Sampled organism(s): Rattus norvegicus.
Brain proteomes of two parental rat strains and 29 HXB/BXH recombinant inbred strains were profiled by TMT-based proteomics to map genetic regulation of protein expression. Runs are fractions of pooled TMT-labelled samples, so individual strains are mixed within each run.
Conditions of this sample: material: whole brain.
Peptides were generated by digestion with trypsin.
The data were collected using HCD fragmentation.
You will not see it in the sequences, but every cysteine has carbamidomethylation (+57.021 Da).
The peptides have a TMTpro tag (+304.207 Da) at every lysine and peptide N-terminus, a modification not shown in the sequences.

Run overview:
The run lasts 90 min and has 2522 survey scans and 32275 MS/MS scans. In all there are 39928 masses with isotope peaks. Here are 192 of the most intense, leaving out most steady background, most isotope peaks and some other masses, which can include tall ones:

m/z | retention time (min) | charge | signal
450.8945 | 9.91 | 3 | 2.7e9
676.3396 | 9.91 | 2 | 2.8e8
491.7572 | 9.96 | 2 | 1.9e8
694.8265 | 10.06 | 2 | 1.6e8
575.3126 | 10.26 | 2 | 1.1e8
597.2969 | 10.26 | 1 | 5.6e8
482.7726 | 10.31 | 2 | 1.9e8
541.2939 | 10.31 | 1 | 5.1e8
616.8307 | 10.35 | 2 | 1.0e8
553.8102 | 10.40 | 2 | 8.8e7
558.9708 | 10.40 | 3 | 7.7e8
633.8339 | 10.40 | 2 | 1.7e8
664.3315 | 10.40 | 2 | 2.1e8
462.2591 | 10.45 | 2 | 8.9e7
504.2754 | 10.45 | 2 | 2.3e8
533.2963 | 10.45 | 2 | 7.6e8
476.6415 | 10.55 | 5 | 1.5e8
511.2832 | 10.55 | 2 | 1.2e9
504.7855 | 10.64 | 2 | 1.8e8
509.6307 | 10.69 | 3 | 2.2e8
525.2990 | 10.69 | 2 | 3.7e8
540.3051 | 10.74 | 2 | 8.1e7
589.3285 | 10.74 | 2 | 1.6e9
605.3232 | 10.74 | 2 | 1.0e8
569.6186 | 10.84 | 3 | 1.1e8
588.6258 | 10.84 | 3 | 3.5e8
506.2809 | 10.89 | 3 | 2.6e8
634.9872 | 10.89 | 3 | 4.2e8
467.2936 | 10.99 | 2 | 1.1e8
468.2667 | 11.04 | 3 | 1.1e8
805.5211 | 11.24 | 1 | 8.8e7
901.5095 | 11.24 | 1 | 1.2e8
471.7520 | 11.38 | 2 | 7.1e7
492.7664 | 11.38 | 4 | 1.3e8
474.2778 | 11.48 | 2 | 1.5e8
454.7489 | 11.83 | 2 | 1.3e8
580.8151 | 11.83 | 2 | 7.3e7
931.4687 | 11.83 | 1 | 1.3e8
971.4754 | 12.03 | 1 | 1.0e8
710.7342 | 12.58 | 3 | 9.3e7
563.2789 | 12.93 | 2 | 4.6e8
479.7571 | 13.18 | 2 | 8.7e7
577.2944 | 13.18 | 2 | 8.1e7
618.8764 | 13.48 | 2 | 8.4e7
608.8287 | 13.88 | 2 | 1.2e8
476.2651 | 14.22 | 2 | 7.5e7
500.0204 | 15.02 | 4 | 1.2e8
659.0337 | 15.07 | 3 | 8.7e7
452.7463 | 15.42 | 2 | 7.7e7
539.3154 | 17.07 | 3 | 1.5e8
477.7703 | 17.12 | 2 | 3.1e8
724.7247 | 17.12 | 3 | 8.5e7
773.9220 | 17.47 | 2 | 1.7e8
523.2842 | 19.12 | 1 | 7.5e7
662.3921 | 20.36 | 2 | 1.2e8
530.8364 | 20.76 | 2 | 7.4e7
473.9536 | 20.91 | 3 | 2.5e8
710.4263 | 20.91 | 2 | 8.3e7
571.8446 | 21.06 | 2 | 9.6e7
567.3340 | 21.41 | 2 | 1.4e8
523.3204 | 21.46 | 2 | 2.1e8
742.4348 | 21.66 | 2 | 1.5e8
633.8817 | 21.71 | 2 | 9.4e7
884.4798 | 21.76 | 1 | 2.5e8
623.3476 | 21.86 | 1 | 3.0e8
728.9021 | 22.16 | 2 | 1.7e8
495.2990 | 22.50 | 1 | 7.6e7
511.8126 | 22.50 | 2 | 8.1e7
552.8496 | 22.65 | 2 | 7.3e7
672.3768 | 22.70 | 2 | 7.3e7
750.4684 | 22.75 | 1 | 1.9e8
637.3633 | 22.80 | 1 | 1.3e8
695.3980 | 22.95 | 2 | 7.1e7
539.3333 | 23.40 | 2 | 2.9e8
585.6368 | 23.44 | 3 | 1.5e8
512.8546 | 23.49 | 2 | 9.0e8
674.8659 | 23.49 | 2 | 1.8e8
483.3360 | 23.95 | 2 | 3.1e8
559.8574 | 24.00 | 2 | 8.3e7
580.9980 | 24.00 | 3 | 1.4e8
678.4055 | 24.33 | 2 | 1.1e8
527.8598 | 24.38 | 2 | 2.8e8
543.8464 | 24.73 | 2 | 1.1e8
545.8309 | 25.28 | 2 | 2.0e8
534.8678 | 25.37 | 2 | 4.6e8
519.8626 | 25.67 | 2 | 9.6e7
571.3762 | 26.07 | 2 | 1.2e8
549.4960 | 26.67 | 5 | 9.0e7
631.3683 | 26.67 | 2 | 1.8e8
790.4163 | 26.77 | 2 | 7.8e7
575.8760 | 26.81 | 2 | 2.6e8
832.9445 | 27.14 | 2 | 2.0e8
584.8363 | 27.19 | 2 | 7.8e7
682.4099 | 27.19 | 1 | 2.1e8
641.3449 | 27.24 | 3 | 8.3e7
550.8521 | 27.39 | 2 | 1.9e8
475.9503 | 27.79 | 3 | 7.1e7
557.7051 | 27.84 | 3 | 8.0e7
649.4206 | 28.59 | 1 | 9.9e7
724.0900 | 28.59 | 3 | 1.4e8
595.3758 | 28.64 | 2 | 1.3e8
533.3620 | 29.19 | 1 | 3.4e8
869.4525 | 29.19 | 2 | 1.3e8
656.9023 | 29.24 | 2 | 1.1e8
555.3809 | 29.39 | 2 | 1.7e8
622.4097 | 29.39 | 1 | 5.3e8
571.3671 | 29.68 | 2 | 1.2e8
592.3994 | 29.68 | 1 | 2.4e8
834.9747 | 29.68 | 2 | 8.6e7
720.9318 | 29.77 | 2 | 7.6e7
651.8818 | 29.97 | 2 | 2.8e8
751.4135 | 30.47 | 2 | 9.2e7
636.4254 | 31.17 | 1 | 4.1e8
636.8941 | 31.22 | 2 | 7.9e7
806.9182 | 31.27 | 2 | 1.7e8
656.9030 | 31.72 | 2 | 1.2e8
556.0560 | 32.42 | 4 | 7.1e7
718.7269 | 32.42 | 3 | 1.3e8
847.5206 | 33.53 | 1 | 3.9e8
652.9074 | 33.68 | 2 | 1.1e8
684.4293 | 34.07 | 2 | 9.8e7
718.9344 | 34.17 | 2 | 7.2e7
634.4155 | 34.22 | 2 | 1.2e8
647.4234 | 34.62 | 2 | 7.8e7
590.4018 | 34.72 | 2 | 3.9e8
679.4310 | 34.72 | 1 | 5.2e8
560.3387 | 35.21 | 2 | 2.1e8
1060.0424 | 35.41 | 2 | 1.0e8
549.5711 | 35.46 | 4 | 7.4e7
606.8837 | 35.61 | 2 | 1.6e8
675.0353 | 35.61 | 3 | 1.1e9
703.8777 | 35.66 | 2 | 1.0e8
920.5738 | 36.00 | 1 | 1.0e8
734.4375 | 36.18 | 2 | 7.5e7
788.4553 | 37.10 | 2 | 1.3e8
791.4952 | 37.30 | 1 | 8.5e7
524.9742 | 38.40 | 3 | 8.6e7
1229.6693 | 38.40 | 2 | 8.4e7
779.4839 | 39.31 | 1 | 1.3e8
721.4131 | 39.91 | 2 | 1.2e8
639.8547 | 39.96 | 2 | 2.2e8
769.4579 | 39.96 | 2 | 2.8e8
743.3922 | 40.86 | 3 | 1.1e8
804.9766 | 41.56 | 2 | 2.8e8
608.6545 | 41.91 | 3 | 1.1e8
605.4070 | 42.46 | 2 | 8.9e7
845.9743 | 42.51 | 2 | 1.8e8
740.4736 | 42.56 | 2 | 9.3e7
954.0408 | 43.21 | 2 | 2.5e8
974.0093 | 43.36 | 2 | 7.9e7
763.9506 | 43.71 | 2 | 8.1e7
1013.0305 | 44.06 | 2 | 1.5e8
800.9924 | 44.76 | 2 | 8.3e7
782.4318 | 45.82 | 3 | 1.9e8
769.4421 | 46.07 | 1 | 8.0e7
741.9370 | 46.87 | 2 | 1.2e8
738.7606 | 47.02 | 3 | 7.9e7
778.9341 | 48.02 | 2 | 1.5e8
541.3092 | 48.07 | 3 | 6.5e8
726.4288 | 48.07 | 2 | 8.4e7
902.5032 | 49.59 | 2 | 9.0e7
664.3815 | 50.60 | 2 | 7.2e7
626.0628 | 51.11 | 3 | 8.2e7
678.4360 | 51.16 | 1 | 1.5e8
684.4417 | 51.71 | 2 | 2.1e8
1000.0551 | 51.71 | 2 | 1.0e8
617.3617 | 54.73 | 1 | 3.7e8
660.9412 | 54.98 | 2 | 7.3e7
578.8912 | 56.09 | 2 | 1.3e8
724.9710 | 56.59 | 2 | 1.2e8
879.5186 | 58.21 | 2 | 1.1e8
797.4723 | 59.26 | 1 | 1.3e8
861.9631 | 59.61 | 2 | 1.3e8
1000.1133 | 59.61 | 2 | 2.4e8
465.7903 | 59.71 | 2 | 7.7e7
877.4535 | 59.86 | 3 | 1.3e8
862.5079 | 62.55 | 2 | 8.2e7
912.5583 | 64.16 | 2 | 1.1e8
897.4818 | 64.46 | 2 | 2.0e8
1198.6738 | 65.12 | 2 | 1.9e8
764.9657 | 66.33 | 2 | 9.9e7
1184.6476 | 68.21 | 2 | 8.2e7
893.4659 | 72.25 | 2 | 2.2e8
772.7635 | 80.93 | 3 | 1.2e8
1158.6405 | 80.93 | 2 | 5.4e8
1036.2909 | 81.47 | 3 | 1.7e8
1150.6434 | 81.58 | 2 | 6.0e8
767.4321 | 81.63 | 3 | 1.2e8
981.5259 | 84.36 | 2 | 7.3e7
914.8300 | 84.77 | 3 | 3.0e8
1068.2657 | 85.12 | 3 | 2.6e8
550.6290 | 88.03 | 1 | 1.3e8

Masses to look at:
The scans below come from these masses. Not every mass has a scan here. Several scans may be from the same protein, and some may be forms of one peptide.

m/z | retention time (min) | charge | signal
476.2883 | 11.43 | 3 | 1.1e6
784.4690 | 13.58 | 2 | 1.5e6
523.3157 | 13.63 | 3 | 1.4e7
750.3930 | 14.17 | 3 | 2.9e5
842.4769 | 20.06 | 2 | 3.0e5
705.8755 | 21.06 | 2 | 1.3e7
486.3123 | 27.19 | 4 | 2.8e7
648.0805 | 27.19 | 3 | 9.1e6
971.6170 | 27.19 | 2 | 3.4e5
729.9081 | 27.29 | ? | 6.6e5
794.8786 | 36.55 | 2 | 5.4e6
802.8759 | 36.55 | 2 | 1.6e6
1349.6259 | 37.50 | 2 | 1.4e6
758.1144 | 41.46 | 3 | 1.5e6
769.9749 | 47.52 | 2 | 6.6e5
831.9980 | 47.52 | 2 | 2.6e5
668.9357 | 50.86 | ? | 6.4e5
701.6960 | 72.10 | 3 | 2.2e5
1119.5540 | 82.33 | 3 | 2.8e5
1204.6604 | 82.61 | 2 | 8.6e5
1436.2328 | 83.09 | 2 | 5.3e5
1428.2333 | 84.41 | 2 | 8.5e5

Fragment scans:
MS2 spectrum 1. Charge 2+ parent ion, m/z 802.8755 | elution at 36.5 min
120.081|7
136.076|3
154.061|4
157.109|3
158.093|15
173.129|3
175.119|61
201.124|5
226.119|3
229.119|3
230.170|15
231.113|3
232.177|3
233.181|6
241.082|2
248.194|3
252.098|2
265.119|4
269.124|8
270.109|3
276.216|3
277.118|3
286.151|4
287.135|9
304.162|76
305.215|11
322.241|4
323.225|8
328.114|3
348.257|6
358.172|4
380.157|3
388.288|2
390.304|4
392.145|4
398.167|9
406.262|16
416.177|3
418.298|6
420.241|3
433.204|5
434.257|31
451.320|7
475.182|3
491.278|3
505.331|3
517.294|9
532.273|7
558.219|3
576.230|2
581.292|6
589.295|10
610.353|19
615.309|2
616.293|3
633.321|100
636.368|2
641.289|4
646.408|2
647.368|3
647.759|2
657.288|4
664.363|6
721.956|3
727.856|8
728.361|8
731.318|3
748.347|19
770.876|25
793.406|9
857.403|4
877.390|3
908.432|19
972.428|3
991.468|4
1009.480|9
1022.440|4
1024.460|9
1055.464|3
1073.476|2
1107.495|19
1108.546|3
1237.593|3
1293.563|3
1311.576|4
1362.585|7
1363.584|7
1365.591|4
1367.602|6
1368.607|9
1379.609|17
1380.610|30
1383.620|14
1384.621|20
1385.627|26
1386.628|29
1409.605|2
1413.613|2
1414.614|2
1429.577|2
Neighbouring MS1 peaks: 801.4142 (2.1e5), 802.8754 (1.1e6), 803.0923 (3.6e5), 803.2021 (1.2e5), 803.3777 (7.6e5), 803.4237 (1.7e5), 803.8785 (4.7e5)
Suggested sequence: EM[Oxidation]FEDTVEER (confidence 0.99)
Source protein: Histone-binding protein RBBP7 (Rbbp7, Q71UF4)
Peak labels: y(1) = 175.119; y(2) = 304.162; y(3) = 433.204; y(4) = 532.273; y(5) = 633.321; y(6) = 748.347; y(7) = 877.390; y(8) = 1024.460; b(1) = 434.257; b(2) = 581.292; b(3) = 728.361; b(4) = 857.403; b(5) = 972.428; b(6) = 1073.476; y(1)-H2O = 157.109; y(1)-NH3 = 158.093; y(2)-H2O = 286.151; y(2)-NH3 = 287.135; y(3)-NH3 = 416.177; y(5)-H2O = 615.309; y(5)-NH3 = 616.293; y(6)-NH3 = 731.318; y(9)-CH4SO = 1107.495; b(2)-CH4SO = 517.294; b(3)-CH4SO = 664.363; b(4)-CH4SO = 793.406; b(5)-CH4SO = 908.432; b(6)-CH4SO = 1009.480; b(6)-H2O = 1055.464; b(7)-CH4SO = 1108.546; b(8)-CH4SO = 1237.593; a(1) = 406.262; prec-CH4SO^2 = 770.876; internal TV-CO = 173.129; internal TV = 201.124; internal VE = 229.119; internal FE = 277.118; internal FED = 392.145; imm. F = 120.081; cleaved tag = 305.215

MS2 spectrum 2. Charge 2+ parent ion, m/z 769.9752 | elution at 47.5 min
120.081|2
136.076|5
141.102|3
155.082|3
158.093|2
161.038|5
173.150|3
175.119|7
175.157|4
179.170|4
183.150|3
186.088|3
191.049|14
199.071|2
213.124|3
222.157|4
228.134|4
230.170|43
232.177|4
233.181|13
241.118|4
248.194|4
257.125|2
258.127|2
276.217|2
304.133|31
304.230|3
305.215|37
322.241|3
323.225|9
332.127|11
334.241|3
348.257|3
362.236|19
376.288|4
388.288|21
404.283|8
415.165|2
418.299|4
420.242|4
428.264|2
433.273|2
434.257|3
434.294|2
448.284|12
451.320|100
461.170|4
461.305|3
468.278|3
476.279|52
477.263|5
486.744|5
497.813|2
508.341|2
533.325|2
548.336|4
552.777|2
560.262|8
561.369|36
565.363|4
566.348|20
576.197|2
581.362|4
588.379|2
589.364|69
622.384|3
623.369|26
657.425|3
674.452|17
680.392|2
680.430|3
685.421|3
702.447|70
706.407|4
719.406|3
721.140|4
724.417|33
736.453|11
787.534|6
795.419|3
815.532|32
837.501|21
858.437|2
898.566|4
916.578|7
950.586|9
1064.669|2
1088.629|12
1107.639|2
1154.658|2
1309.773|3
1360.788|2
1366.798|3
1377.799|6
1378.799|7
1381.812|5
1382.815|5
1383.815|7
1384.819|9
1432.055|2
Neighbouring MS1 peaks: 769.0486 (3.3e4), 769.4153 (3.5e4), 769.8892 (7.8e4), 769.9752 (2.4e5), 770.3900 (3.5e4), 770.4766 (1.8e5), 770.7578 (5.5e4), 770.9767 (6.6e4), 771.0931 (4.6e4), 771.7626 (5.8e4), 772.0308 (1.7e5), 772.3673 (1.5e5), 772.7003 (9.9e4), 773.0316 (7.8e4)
Suggested sequence: GNLLLTGDK (confidence 0.99)
Source protein: Ubiquitin protein ligase E3 component n-recognin 4 (Ubr4, F1LQI5)
Peak labels: y(1) = 451.320; y(2) = 566.348; y(3) = 623.369; y(4) = 724.417; y(5) = 837.501; y(6) = 950.586; b(1) = 362.236; b(2) = 476.279; b(3) = 589.364; b(4) = 702.447; b(5) = 815.532; b(6) = 916.578; b(8) = 1088.629; y(1)-NH3 = 434.294; y(2)-H2O = 548.336; y(4)-H2O = 706.407; b(4)-NH3 = 685.421; b(6)-H2O = 898.566; a(1) = 334.241; a(2) = 448.284; a(3) = 561.369; a(4) = 674.452; a(5) = 787.534; internal NL = 228.134; cleaved tag = 305.215

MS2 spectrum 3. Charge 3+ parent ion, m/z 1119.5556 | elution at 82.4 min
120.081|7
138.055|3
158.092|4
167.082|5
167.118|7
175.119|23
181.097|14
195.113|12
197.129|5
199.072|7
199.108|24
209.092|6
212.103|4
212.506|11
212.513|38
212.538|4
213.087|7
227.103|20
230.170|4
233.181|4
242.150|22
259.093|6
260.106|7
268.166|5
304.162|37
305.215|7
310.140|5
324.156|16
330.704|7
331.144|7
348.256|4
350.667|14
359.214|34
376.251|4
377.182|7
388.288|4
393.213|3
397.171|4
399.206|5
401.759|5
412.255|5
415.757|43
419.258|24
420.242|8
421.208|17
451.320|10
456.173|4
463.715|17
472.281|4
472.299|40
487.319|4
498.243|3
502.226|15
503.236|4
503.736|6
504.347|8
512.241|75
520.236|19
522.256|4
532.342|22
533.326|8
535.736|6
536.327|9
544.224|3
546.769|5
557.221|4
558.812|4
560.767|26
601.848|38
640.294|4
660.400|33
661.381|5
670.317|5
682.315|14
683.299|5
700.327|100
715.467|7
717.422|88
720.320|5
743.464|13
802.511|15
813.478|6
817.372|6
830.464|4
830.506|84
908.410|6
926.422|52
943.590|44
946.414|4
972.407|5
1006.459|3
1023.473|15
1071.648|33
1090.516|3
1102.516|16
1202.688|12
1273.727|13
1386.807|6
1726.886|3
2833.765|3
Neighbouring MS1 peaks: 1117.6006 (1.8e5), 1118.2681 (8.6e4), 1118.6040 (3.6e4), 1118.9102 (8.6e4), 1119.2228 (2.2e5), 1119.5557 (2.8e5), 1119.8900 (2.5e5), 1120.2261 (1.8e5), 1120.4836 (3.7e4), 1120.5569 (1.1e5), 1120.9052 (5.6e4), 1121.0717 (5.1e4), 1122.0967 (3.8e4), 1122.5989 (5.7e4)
Suggested sequence: NLQGLLQMAITAGSEEPDPPPEPM[Oxidation]SEER (confidence 0.90)
Source protein: Hsp70-binding protein 1 (Hspbp1, Q6IMX7)
Peak labels: y(1) = 175.119; y(2) = 304.162; y(4) = 520.236; b(1) = 419.258; b(2) = 532.342; b(3) = 660.400; b(4) = 717.422; b(5) = 830.506; b(6) = 943.590; b(7) = 1071.648; b(8) = 1202.688; b(9) = 1273.727; b(10) = 1386.807; y(1)-NH3 = 158.092; y(4)-H2O = 502.226; y(6)-CH4SO = 700.327; y(8)-CH4SO = 926.422; y(8)-H2O = 972.407; y(9)-CH4SO = 1023.473; b(5)-NH3 = 813.478; a(2) = 504.347; a(5) = 802.511; internal PDP = 310.140; internal PPE = 324.156; internal QMA = 331.144; internal LQGL = 412.255; internal PPPE = 421.208; cleaved tag = 305.215

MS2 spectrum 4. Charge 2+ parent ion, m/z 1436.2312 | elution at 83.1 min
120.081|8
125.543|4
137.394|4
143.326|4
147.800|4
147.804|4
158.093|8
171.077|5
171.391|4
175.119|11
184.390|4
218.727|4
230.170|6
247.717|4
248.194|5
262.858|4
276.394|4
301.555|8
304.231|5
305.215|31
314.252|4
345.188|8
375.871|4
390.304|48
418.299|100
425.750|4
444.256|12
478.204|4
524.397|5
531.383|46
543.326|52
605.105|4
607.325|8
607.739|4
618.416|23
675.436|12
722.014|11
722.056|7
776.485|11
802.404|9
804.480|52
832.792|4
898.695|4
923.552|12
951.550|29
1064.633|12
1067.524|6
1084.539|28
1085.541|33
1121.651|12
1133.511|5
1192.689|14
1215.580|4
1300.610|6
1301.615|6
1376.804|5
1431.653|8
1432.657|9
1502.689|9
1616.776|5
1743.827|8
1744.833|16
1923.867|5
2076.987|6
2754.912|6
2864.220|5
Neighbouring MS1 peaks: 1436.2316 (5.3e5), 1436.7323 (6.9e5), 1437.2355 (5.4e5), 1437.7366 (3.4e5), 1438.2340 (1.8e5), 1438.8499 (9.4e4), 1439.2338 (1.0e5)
Suggested sequence: LISGEFIGALAMSEPNAGSDVVSM[Oxidation]R (confidence 0.90) or LISGEFIGALAM[Oxidation]SEPNAGSDVVSMR (confidence 0.05)
The peaks do not settle the modification site.
Source protein: Isovaleryl-CoA dehydrogenase, mitochondrial (Ivd, P12007)
Peak labels (top candidate): y(1) = 175.119; y(5) = 607.325; b(1) = 418.299; b(2) = 531.383; b(3) = 618.416; b(4) = 675.436; b(5) = 804.480; b(6) = 951.550; b(7) = 1064.633; b(8) = 1121.651; b(9) = 1192.689; b(11) = 1376.804; y(1)-NH3 = 158.093; y(3)-CH4SO = 345.188; y(4)-CH4SO = 444.256; y(5)-CH4SO = 543.326; y(8)-CH4SO = 802.404; y(11)-CH4SO = 1084.539; y(13)-CH4SO = 1300.610; y(14)-CH4SO = 1431.653; y(15)-CH4SO = 1502.689; y(18)-CH4SO = 1743.827; a(1) = 390.304; a(5) = 776.485; a(6) = 923.552; imm. F = 120.081; cleaved tag = 305.215; y(11)-CH4SO 13C = 1085.541; y(13)-CH4SO 13C = 1301.615; y(14)-CH4SO 13C = 1432.657; y(18)-CH4SO 13C = 1744.833

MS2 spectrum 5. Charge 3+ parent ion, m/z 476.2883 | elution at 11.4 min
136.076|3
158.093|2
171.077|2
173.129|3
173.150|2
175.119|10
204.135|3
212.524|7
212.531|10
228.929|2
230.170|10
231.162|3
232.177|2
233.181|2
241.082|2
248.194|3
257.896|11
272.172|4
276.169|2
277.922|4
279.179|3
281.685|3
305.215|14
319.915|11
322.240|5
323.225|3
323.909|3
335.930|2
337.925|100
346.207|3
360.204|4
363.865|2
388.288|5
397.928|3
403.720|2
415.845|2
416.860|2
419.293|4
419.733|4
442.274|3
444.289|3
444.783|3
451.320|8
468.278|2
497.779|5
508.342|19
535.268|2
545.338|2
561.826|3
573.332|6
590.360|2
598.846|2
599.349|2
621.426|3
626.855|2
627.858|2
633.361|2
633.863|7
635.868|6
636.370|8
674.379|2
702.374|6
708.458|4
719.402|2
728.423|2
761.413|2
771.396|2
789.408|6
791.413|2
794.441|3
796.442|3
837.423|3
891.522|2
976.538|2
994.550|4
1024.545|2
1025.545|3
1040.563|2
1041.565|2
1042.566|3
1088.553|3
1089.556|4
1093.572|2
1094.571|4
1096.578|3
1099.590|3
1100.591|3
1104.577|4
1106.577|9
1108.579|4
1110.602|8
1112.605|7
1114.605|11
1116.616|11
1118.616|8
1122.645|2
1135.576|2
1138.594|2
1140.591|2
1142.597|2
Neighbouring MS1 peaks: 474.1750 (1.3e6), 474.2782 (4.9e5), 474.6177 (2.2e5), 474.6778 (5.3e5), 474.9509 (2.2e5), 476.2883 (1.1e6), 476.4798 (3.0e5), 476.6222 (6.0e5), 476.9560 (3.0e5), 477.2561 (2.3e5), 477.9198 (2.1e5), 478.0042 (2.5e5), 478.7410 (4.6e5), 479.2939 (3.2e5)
Suggested sequence: REESLGK (confidence 0.90)
Source protein: ubiquitinyl hydrolase 1 (Usp24, A0A8I6A2B7)
Peak labels: y(1) = 451.320; y(2) = 508.342; y(3) = 621.426; y(4) = 708.458; b(1)^2 = 231.162; b(2) = 590.360; b(3) = 719.402; b(3)^2 = 360.204; b(4)^2 = 403.720; b(6) = 976.538; b(2)-NH3 = 573.332; b(3)-NH3 = 702.374; b(4)-NH3 = 789.408; cleaved tag = 305.215

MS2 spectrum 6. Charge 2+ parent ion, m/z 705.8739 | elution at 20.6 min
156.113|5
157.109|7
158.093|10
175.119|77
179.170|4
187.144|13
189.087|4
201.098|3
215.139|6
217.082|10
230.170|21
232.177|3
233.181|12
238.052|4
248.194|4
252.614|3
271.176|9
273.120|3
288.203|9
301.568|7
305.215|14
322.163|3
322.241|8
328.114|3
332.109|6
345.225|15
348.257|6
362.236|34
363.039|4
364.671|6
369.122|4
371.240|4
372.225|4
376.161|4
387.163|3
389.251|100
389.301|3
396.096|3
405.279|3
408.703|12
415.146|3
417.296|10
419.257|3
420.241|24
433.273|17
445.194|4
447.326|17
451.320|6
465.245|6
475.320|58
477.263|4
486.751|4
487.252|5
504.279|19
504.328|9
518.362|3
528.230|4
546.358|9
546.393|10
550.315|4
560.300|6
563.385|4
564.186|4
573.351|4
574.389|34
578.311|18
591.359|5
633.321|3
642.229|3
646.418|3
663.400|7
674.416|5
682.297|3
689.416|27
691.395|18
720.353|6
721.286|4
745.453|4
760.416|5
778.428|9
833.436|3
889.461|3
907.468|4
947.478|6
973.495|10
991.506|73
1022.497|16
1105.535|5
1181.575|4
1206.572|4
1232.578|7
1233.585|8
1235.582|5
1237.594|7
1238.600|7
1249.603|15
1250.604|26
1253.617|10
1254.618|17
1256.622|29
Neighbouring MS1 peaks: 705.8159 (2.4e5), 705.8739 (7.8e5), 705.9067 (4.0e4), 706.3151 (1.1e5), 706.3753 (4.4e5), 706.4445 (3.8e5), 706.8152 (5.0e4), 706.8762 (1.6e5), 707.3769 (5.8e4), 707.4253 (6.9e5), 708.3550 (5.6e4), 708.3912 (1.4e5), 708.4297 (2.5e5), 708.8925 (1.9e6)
Suggested sequence: DGTISEDTIR (confidence 0.99)
Source protein: Tumor susceptibility gene 101 protein (Tsg101, Q6IRE4)
Peak labels: y(1) = 175.119; y(2) = 288.203; y(3) = 389.251; y(4) = 504.279; y(5) = 633.321; y(6) = 720.353; y(7) = 833.436; y(9) = 991.506; b(1) = 420.241; b(2) = 477.263; b(3) = 578.311; b(4) = 691.395; b(5) = 778.428; b(6) = 907.468; b(7) = 1022.497; y(1)-H2O = 157.109; y(1)-NH3 = 158.093; y(2)-NH3 = 271.176; y(3)-H2O = 371.240; y(3)-NH3 = 372.225; y(4)-NH3 = 487.252; y(9)-H2O = 973.495; b(3)-H2O = 560.300; b(5)-H2O = 760.416; b(6)-H2O = 889.461; b(8)-H2O = 1105.535; a(3) = 550.315; a(4) = 663.400; internal TI-CO = 187.144; internal SE-CO = 189.087; internal TI = 215.139; internal SE = 217.082; internal SED = 332.109; internal ISED = 445.194; cleaved tag = 305.215

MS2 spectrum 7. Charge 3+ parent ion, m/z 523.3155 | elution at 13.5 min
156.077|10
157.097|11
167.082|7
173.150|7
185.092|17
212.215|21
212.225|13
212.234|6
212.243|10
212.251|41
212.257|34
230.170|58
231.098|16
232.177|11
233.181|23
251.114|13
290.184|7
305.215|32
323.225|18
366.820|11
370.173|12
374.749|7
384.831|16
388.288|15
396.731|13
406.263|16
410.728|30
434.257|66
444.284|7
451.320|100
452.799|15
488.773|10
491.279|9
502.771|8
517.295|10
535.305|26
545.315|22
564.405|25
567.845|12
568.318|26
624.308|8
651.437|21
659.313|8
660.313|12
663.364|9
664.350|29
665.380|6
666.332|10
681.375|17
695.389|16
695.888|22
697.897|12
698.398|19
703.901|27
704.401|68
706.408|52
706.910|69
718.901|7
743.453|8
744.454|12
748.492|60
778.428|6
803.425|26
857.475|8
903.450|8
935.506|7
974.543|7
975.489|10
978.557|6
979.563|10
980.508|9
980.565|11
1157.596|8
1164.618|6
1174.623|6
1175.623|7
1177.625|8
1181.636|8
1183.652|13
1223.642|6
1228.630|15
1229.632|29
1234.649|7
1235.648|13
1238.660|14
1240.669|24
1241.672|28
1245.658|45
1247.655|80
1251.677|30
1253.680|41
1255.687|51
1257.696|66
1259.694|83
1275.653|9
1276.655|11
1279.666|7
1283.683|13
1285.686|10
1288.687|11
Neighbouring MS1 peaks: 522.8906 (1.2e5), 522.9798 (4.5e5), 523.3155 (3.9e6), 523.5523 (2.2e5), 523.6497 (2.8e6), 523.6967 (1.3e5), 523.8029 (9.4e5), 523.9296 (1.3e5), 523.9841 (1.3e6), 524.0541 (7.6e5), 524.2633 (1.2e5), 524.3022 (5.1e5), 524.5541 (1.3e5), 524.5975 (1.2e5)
Suggested sequence: ETERPSIK (confidence 0.99)
Source protein: Anillin, actin binding protein (Anln, A0A8I6AE50)
Peak labels: y(1) = 451.320; y(2) = 564.405; y(3) = 651.437; y(4) = 748.492; y(4)^2 = 374.749; y(5)^2 = 452.799; y(7)^2 = 567.845; b(1) = 434.257; b(2) = 535.305; b(3) = 664.350; b(4)^2 = 410.728; b(6)^2 = 502.771; y(5)-NH3^2 = 444.284; b(2)-H2O = 517.295; b(4)-NH3 = 803.425; a(1) = 406.263; cleaved tag = 305.215

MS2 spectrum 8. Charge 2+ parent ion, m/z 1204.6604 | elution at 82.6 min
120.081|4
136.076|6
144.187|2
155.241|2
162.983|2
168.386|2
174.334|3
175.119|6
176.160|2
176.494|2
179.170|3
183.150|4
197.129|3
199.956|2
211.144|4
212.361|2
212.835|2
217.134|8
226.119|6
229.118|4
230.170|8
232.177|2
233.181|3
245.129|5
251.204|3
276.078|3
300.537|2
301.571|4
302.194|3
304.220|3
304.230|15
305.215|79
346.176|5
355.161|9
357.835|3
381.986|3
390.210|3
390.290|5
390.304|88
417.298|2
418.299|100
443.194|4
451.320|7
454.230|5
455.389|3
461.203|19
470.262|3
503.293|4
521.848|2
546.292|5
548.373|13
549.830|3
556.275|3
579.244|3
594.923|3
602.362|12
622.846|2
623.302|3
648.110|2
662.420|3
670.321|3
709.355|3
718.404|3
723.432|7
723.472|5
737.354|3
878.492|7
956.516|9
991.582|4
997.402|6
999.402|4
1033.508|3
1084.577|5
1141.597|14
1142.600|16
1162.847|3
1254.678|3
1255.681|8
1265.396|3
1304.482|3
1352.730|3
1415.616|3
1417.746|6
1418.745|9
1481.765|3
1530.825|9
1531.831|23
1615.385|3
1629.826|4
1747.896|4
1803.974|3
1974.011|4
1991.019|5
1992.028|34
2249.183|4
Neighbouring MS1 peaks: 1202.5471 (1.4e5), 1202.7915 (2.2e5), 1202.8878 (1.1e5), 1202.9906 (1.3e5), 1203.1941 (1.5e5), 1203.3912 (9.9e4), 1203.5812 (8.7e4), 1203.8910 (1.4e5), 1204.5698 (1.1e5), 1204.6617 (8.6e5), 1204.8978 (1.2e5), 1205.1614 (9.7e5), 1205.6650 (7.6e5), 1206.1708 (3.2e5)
Suggested sequence: IPFTDIYIGGAPQEVLQSR (confidence 0.99)
Source protein: Laminin subunit alpha-4 (Lama4, F1LTF8)
Peak labels: y(1) = 175.119; y(3) = 390.210; y(4) = 503.293; y(5) = 602.362; y(8) = 956.516; y(10) = 1084.577; y(11) = 1141.597; y(12) = 1254.678; y(13) = 1417.746; y(14) = 1530.825; y(18) = 1991.019; b(1) = 418.299; b(3) = 662.420; b(5) = 878.492; b(6) = 991.582; y(18)-NH3 = 1974.011; a(1) = 390.304; internal PF-CO = 217.134; internal PQ = 226.119; internal DI = 229.118; internal PF = 245.129; internal PFT = 346.176; internal PQE = 355.161; internal PQEV = 454.230; internal PFTD = 461.203; internal QEVL = 470.262; internal PFTDIY = 737.354; imm. F = 120.081; imm. Y = 136.076; cleaved tag = 305.215; y(11) 13C = 1142.600; y(13) 13C = 1418.745

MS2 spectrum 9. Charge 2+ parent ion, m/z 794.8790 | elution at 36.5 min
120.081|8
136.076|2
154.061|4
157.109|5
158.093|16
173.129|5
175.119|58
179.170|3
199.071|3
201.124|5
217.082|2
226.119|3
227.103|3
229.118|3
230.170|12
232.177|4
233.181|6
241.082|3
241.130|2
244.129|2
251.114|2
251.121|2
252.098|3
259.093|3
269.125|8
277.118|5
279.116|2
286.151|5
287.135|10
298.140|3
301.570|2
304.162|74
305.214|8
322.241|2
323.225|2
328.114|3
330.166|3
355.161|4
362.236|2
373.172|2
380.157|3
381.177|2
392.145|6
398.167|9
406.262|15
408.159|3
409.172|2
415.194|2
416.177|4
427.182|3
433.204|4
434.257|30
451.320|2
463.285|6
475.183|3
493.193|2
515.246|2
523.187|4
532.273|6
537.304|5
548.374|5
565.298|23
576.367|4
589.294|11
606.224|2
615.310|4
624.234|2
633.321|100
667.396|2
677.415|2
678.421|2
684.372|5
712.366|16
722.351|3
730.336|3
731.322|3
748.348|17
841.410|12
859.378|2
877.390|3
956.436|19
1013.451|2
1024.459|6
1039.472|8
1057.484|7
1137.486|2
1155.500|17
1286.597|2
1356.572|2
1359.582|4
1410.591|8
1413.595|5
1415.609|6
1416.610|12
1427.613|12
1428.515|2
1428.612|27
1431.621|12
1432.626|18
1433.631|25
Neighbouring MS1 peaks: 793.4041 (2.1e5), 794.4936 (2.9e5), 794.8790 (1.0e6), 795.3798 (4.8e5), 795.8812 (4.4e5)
Relative to scan 1, this peptide measures about 15.99 Da lighter. The peaks in common include that scan's y(1), y(2), y(3), y(4), y(5), y(6), y(7) and y(8). Shifted by that mass: that scan's b(2) to 565.298, b(3) to 712.366, b(4) to 841.410, b(5) to 956.436, b(6) to 1057.484.
Suggested sequence: EMFEDTVEER (confidence 0.99)
Source protein: Histone-binding protein RBBP7 (Rbbp7, Q71UF4)
Peak labels: y(1) = 175.119; y(2) = 304.162; y(3) = 433.204; y(4) = 532.273; y(5) = 633.321; y(6) = 748.348; y(7) = 877.390; y(8) = 1024.459; y(9) = 1155.500; b(1) = 434.257; b(2) = 565.298; b(3) = 712.366; b(4) = 841.410; b(5) = 956.436; b(6) = 1057.484; y(1)-H2O = 157.109; y(1)-NH3 = 158.093; y(2)-H2O = 286.151; y(2)-NH3 = 287.135; y(3)-H2O = 415.194; y(3)-NH3 = 416.177; y(4)-NH3 = 515.246; y(5)-H2O = 615.310; y(6)-H2O = 730.336; y(6)-NH3 = 731.322; y(7)-H2O = 859.378; y(9)-H2O = 1137.486; b(6)-H2O = 1039.472; a(1) = 406.262; a(2) = 537.304; a(3) = 684.372; internal TV-CO = 173.129; internal DT-H2O = 199.071; internal TV = 201.124; internal DT = 217.082; internal VE = 229.118; internal EE-H2O = 241.082; internal MF-CO = 251.121; internal EE = 259.093; internal FE = 277.118; internal MF = 279.116; internal TVE = 330.166; internal FED = 392.145; internal MFE = 408.159; internal FEDT = 493.193; internal MFED = 523.187; imm. F = 120.081; cleaved tag = 305.214

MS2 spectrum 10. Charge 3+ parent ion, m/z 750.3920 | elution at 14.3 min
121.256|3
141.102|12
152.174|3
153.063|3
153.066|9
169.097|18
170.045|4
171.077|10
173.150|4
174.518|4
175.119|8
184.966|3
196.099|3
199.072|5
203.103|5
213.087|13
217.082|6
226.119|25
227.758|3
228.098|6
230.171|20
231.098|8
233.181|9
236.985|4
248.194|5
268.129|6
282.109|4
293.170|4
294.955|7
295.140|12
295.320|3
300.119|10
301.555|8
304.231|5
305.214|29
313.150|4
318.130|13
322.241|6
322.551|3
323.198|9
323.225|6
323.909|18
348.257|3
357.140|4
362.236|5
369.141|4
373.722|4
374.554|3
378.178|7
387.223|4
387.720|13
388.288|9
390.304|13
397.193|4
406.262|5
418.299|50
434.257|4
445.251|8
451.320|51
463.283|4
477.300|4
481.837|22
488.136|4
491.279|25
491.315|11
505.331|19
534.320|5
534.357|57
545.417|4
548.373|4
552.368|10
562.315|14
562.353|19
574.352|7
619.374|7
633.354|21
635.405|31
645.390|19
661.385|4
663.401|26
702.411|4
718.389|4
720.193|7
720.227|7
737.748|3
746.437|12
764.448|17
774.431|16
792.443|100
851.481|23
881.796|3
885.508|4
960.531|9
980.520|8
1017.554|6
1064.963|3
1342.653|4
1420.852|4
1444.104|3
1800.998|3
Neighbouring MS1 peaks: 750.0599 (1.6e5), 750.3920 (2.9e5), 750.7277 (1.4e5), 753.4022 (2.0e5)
Suggested sequence: ISGTEPAGSTESEM[Oxidation]TK (confidence 0.90)
Source protein: Anillin, actin binding protein (Anln, A0A8I6AE50)
Peak labels: y(1) = 451.320; y(2) = 552.368; b(1) = 418.299; b(2) = 505.331; b(3) = 562.353; b(4) = 663.401; b(5) = 792.443; b(7) = 960.531; b(8) = 1017.554; y(5)-CH4SO = 851.481; y(6)-CH4SO = 980.520; y(10)-H2O = 1342.653; b(4)-H2O = 645.390; b(5)-H2O = 774.431; a(1) = 390.304; a(3) = 534.357; a(4) = 635.405; a(5) = 764.448; internal PAG = 226.119; internal STE-H2O = 300.119; internal PAGS = 313.150; internal STE = 318.130; cleaved tag = 305.214

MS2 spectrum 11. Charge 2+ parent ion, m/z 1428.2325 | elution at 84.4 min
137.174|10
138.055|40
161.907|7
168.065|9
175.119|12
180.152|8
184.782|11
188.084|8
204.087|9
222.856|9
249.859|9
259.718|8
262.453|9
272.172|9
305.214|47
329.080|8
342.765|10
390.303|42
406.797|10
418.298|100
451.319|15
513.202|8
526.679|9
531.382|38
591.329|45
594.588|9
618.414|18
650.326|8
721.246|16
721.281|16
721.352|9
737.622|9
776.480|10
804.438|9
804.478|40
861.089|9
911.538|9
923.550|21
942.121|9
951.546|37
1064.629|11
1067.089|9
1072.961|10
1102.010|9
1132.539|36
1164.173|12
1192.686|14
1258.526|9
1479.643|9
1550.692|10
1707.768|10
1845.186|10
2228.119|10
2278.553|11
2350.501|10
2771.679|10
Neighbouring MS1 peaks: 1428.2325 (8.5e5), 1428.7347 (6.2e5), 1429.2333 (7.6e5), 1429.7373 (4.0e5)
Relative to scan 4, the neutral mass is about 16.00 Da lighter. The peaks in common include scan 4's b(1), b(2), b(3), b(5), b(6), b(7), b(9) and y(1). Shifted by that mass: scan 4's y(5) to 591.329.
Suggested sequence: LISGEFIGALAMSEPNAGSDVVSMR (confidence 0.99)
Source protein: Isovaleryl-CoA dehydrogenase, mitochondrial (Ivd, P12007)
Peak labels: y(1) = 175.119; y(5) = 591.329; y(11) = 1132.539; y(14) = 1479.643; y(15) = 1550.692; b(1) = 418.298; b(2) = 531.382; b(3) = 618.414; b(5) = 804.478; b(6) = 951.546; b(7) = 1064.629; b(9) = 1192.686; a(1) = 390.303; a(5) = 776.480; a(6) = 923.550; cleaved tag = 305.214

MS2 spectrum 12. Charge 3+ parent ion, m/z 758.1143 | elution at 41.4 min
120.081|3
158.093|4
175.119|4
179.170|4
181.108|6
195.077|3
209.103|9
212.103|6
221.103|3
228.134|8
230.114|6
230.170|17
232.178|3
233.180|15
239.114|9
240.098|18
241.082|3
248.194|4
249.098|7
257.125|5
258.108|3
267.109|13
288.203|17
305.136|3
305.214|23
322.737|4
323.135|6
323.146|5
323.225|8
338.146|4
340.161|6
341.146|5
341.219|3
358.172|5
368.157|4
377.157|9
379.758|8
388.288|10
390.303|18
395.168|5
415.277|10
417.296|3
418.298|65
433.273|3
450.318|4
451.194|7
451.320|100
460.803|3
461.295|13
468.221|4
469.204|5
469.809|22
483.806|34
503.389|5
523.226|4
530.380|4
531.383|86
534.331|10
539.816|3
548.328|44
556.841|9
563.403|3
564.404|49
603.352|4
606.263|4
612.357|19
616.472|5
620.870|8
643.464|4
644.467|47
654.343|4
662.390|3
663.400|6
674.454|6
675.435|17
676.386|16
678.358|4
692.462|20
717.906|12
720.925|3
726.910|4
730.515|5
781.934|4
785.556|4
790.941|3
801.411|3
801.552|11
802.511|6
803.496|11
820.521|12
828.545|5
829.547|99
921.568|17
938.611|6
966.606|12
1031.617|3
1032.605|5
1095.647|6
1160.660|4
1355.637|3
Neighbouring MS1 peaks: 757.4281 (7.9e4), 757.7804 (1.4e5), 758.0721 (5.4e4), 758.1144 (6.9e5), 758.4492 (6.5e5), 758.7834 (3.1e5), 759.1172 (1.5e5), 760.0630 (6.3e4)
Suggested sequence: LLINAHEQQTQQLK (confidence 0.99)
Source protein: 1-phosphatidylinositol 4,5-bisphosphate phosphodiesterase beta-4 (Plcb4, Q9QW07)
Peak labels: y(1) = 451.320; y(2) = 564.404; y(3) = 692.462; y(4) = 820.521; y(5) = 921.568; b(1) = 418.298; b(2) = 531.383; b(3) = 644.467; b(5) = 829.547; b(6) = 966.606; b(6)^2 = 483.806; b(7) = 1095.647; b(7)^2 = 548.328; b(8)^2 = 612.357; b(9)^2 = 676.386; b(10)^2 = 726.910; b(11)^2 = 790.941; y(3)-H2O = 674.454; y(3)-NH3 = 675.435; y(4)-H2O = 802.511; y(4)-NH3 = 803.496; y(6)-H2O = 1031.617; y(6)-NH3 = 1032.605; y(7)-NH3 = 1160.660; b(7)-NH3^2 = 539.816; b(8)-H2O^2 = 603.352; b(10)-H2O^2 = 717.906; b(11)-H2O^2 = 781.934; a(1) = 390.303; a(2) = 503.389; a(3) = 616.472; a(5) = 801.552; a(6) = 938.611; internal AH-CO = 181.108; internal AH = 209.103; internal QT-H2O = 212.103; internal IN = 228.134; internal QT = 230.114; internal HE-CO = 239.114; internal EQ-H2O = 240.098; internal HE-H2O = 249.098; internal QQ = 257.125; internal EQ = 258.108; internal HE = 267.109; internal NAH = 323.146; internal AHE = 338.146; internal QQT-H2O = 340.161; internal LIN = 341.219; internal QQT = 358.172; internal HEQ-H2O = 377.157; internal HEQ = 395.168; internal HEQQ = 523.226; cleaved tag = 305.214

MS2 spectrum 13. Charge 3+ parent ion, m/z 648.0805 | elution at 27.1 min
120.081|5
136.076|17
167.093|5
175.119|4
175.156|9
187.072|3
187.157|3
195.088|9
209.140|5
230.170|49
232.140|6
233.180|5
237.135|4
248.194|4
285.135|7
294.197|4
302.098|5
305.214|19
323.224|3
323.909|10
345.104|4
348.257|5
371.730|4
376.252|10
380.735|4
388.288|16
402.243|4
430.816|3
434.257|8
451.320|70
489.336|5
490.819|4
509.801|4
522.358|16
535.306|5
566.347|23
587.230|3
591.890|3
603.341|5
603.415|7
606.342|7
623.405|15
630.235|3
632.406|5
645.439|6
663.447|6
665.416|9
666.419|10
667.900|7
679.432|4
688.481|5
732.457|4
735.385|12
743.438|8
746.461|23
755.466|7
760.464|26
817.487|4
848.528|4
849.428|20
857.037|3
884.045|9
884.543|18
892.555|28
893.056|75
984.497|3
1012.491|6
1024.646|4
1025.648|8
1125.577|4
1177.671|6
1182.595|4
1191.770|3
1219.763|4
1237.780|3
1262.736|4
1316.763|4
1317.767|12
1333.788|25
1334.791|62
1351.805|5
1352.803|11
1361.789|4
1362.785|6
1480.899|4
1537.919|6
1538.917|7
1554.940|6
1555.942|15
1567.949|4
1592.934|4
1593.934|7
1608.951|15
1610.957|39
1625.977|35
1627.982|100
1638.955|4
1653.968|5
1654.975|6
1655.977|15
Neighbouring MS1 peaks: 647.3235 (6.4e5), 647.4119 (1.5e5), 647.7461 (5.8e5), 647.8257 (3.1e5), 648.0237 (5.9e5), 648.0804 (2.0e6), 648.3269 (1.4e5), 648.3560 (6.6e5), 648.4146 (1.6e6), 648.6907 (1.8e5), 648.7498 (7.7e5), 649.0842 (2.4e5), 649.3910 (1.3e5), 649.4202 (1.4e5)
Suggested sequence: ALRDAKLDK (confidence 0.99)
Source protein: Heat shock cognate 71 kDa protein (Hspa8, P63018) (or a close relative)
Peak labels: y(1) = 451.320; y(2) = 566.347; y(3) = 679.432; y(5)^2 = 591.890; b(1) = 376.252; b(2) = 489.336; b(3) = 645.439; b(3)^2 = 323.224; b(4) = 760.464; b(4)^2 = 380.735; b(6)^2 = 632.406; b(8)^2 = 746.461; b(4)-NH3 = 743.438; b(4)-H2O^2 = 371.730; b(6)-H2O^2 = 623.405; a(1) = 348.257; cleaved tag = 305.214
Another precursor seems to contribute: ETAENYLGHTAK (3+, m/z 648.02): y(2) = 522.358; b(2) = 535.306; b(3) = 606.342; b(4) = 735.385; y(5) = 817.487; b(5) = 849.428; b(6) = 1012.491; b(7) = 1125.577; b(8) = 1182.595

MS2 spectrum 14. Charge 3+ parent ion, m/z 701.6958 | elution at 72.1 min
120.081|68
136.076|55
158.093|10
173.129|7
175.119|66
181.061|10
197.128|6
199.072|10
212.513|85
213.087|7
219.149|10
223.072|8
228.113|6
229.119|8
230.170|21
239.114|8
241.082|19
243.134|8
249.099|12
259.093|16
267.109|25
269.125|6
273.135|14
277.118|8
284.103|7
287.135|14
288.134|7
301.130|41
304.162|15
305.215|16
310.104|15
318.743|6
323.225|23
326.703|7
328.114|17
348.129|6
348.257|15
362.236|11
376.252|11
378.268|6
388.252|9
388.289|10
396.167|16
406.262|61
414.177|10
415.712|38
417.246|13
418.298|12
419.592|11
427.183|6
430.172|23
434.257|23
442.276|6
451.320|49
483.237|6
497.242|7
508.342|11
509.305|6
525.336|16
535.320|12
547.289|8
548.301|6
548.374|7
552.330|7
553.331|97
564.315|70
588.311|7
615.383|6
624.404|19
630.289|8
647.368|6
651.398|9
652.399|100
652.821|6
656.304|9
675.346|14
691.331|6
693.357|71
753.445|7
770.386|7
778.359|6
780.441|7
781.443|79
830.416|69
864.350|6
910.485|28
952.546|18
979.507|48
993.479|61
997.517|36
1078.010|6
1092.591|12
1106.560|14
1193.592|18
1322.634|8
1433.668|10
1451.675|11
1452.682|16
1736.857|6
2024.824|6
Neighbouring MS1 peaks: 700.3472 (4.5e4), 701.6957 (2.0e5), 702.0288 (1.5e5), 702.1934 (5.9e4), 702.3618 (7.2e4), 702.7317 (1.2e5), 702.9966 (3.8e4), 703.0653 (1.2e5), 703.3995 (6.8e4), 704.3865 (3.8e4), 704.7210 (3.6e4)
Suggested sequence: TFVEESIYHEFLER (confidence 0.99)
Source protein: Aldehyde dehydrogenase X, mitochondrial (Aldh1b1, Q66HF8)
Peak labels: y(1) = 175.119; y(2) = 304.162; y(3) = 417.246; y(4) = 564.315; y(5) = 693.357; y(6) = 830.416; y(6)^2 = 415.712; y(7) = 993.479; y(7)^2 = 497.242; y(8) = 1106.560; y(9) = 1193.592; y(10) = 1322.634; y(11) = 1451.675; b(1) = 406.262; b(2) = 553.331; b(3) = 652.399; b(4) = 781.443; b(5) = 910.485; b(6) = 997.517; b(10)^2 = 770.386; y(1)-NH3 = 158.093; y(2)-NH3 = 287.135; y(4)-NH3 = 547.289; y(5)-H2O = 675.346; y(10)-H2O^2 = 652.821; y(11)-H2O = 1433.668; b(2)-H2O = 535.320; b(6)-H2O = 979.507; b(7)-H2O = 1092.591; a(1) = 378.268; a(2) = 525.336; a(3) = 624.404; a(4) = 753.445; internal VE = 229.119; internal HE-CO = 239.114; internal EE-H2O = 241.082; internal LE = 243.134; internal HE-H2O = 249.099; internal EE = 259.093; internal HE = 267.109; internal YH-CO = 273.135; internal EF = 277.118; internal YH = 301.130; internal HEF-H2O = 396.167; internal HEF = 414.177; internal YHE = 430.172; imm. F = 120.081; imm. Y = 136.076; cleaved tag = 305.215; y(11) 13C = 1452.682

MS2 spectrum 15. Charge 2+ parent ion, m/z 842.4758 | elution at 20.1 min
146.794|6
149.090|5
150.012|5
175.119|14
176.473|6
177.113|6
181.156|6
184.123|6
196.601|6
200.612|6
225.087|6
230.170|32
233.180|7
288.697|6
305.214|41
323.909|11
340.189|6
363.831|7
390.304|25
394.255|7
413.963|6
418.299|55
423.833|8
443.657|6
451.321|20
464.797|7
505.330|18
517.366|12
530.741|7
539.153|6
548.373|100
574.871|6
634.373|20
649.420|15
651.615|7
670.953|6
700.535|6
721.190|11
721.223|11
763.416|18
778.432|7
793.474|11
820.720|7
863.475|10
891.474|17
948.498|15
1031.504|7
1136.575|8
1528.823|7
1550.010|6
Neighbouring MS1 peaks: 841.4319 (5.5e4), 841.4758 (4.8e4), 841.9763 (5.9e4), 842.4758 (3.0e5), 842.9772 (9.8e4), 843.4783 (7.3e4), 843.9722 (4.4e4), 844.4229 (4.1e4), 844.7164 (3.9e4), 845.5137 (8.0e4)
Suggested sequence: LSEEQGSTPK (confidence 0.99)
Source protein: Family with sequence similarity 13, member C (Fam13c, A0ABK0LGU6)
Peak labels: y(1) = 451.321; y(2) = 548.373; y(3) = 649.420; y(5) = 793.474; b(1) = 418.299; b(2) = 505.330; b(3) = 634.373; b(4) = 763.416; b(5) = 891.474; b(6) = 948.498; b(8) = 1136.575; a(1) = 390.304; a(5) = 863.475; cleaved tag = 305.214

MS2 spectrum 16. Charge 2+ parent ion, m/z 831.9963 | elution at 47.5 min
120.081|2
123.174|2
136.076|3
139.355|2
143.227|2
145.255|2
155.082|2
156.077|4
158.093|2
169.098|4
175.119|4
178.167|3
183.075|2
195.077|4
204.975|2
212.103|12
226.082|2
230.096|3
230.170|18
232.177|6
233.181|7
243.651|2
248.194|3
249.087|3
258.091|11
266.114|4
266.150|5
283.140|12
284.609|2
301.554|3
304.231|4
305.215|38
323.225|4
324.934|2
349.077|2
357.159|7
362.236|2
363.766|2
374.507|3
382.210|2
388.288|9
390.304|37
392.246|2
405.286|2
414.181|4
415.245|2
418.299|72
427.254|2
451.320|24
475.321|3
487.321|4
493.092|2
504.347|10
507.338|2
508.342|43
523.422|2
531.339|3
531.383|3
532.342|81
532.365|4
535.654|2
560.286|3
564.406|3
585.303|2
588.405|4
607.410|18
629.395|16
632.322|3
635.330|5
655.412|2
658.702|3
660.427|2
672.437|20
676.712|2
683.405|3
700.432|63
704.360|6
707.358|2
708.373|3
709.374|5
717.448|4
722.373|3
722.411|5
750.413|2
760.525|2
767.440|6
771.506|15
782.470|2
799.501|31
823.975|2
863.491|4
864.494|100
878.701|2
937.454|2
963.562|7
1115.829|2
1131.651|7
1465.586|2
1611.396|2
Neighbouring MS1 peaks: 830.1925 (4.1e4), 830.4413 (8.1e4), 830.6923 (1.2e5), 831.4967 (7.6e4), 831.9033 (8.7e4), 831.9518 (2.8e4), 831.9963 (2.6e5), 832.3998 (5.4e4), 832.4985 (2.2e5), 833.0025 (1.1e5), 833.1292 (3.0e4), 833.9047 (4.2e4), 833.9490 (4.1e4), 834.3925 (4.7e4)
Suggested sequence: LNPAVPCVGK (confidence 0.99)
Source protein: Serine/threonine-protein kinase Nek9 (Nek9, A0A8I6AQL7)
Peak labels: y(1) = 451.320; y(2) = 508.342; y(3) = 607.410; y(4) = 767.440; y(5) = 864.494; y(6) = 963.562; y(8) = 1131.651; b(1) = 418.299; b(2) = 532.342; b(3) = 629.395; b(4) = 700.432; b(5) = 799.501; y(4)-NH3 = 750.413; b(4)-NH3 = 683.405; b(5)-NH3 = 782.470; a(1) = 390.304; a(2) = 504.347; a(4) = 672.437; a(5) = 771.506; internal PA = 169.098; internal NP = 212.103; internal PC-CO = 230.096; internal PC = 258.091; internal NPA = 283.140; internal VPC = 357.159; internal NPAV = 382.210; internal PCVG = 414.181; cleaved tag = 305.215

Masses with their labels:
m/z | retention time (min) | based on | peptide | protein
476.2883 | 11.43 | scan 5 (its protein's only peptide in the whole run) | REESLGK | Usp24 (rests on one peptide)
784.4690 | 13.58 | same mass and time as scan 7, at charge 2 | ETERPSIK | Anln
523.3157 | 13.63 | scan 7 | ETERPSIK | Anln
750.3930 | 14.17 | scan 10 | ISGTEPAGSTESEM[Oxidation]TK | Anln
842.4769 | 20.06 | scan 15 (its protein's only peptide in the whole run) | LSEEQGSTPK | Fam13c (rests on one peptide)
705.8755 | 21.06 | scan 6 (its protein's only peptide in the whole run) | DGTISEDTIR | Tsg101 (rests on one peptide)
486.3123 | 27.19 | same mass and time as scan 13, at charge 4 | ALRDAKLDK | Hspa8 (or a close relative)
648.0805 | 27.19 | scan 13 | ALRDAKLDK | Hspa8 (or a close relative)
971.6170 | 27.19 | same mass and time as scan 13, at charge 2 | ALRDAKLDK | Hspa8 (or a close relative)
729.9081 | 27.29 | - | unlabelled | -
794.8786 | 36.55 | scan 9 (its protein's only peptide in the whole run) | EMFEDTVEER | Rbbp7 (rests on one peptide)
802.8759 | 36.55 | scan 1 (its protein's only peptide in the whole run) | EM[Oxidation]FEDTVEER | Rbbp7 (rests on one peptide)
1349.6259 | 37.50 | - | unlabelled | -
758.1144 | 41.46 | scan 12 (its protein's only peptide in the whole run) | LLINAHEQQTQQLK | Plcb4 (rests on one peptide)
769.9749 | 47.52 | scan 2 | GNLLLTGDK | Ubr4
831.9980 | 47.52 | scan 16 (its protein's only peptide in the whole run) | LNPAVPCVGK | Nek9 (rests on one peptide)
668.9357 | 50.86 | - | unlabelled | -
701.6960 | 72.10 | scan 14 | TFVEESIYHEFLER | Aldh1b1
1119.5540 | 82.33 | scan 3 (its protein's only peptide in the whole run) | NLQGLLQMAITAGSEEPDPPPEPM[Oxidation]SEER | Hspbp1 (rests on one peptide)
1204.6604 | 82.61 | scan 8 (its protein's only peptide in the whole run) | IPFTDIYIGGAPQEVLQSR | Lama4 (rests on one peptide)
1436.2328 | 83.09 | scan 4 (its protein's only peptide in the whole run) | LISGEFIGALAMSEPNAGSDVVSM[Oxidation]R (site uncertain) | Ivd (rests on one peptide)
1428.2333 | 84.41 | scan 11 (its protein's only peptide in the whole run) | LISGEFIGALAMSEPNAGSDVVSMR | Ivd (rests on one peptide)

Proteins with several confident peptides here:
- Scans 7 and 10: 2 peptides of Anillin, actin binding protein (Anln, A0A8I6AE50). These scans cover residues 491-506 and 673-680 of its 1134 residues.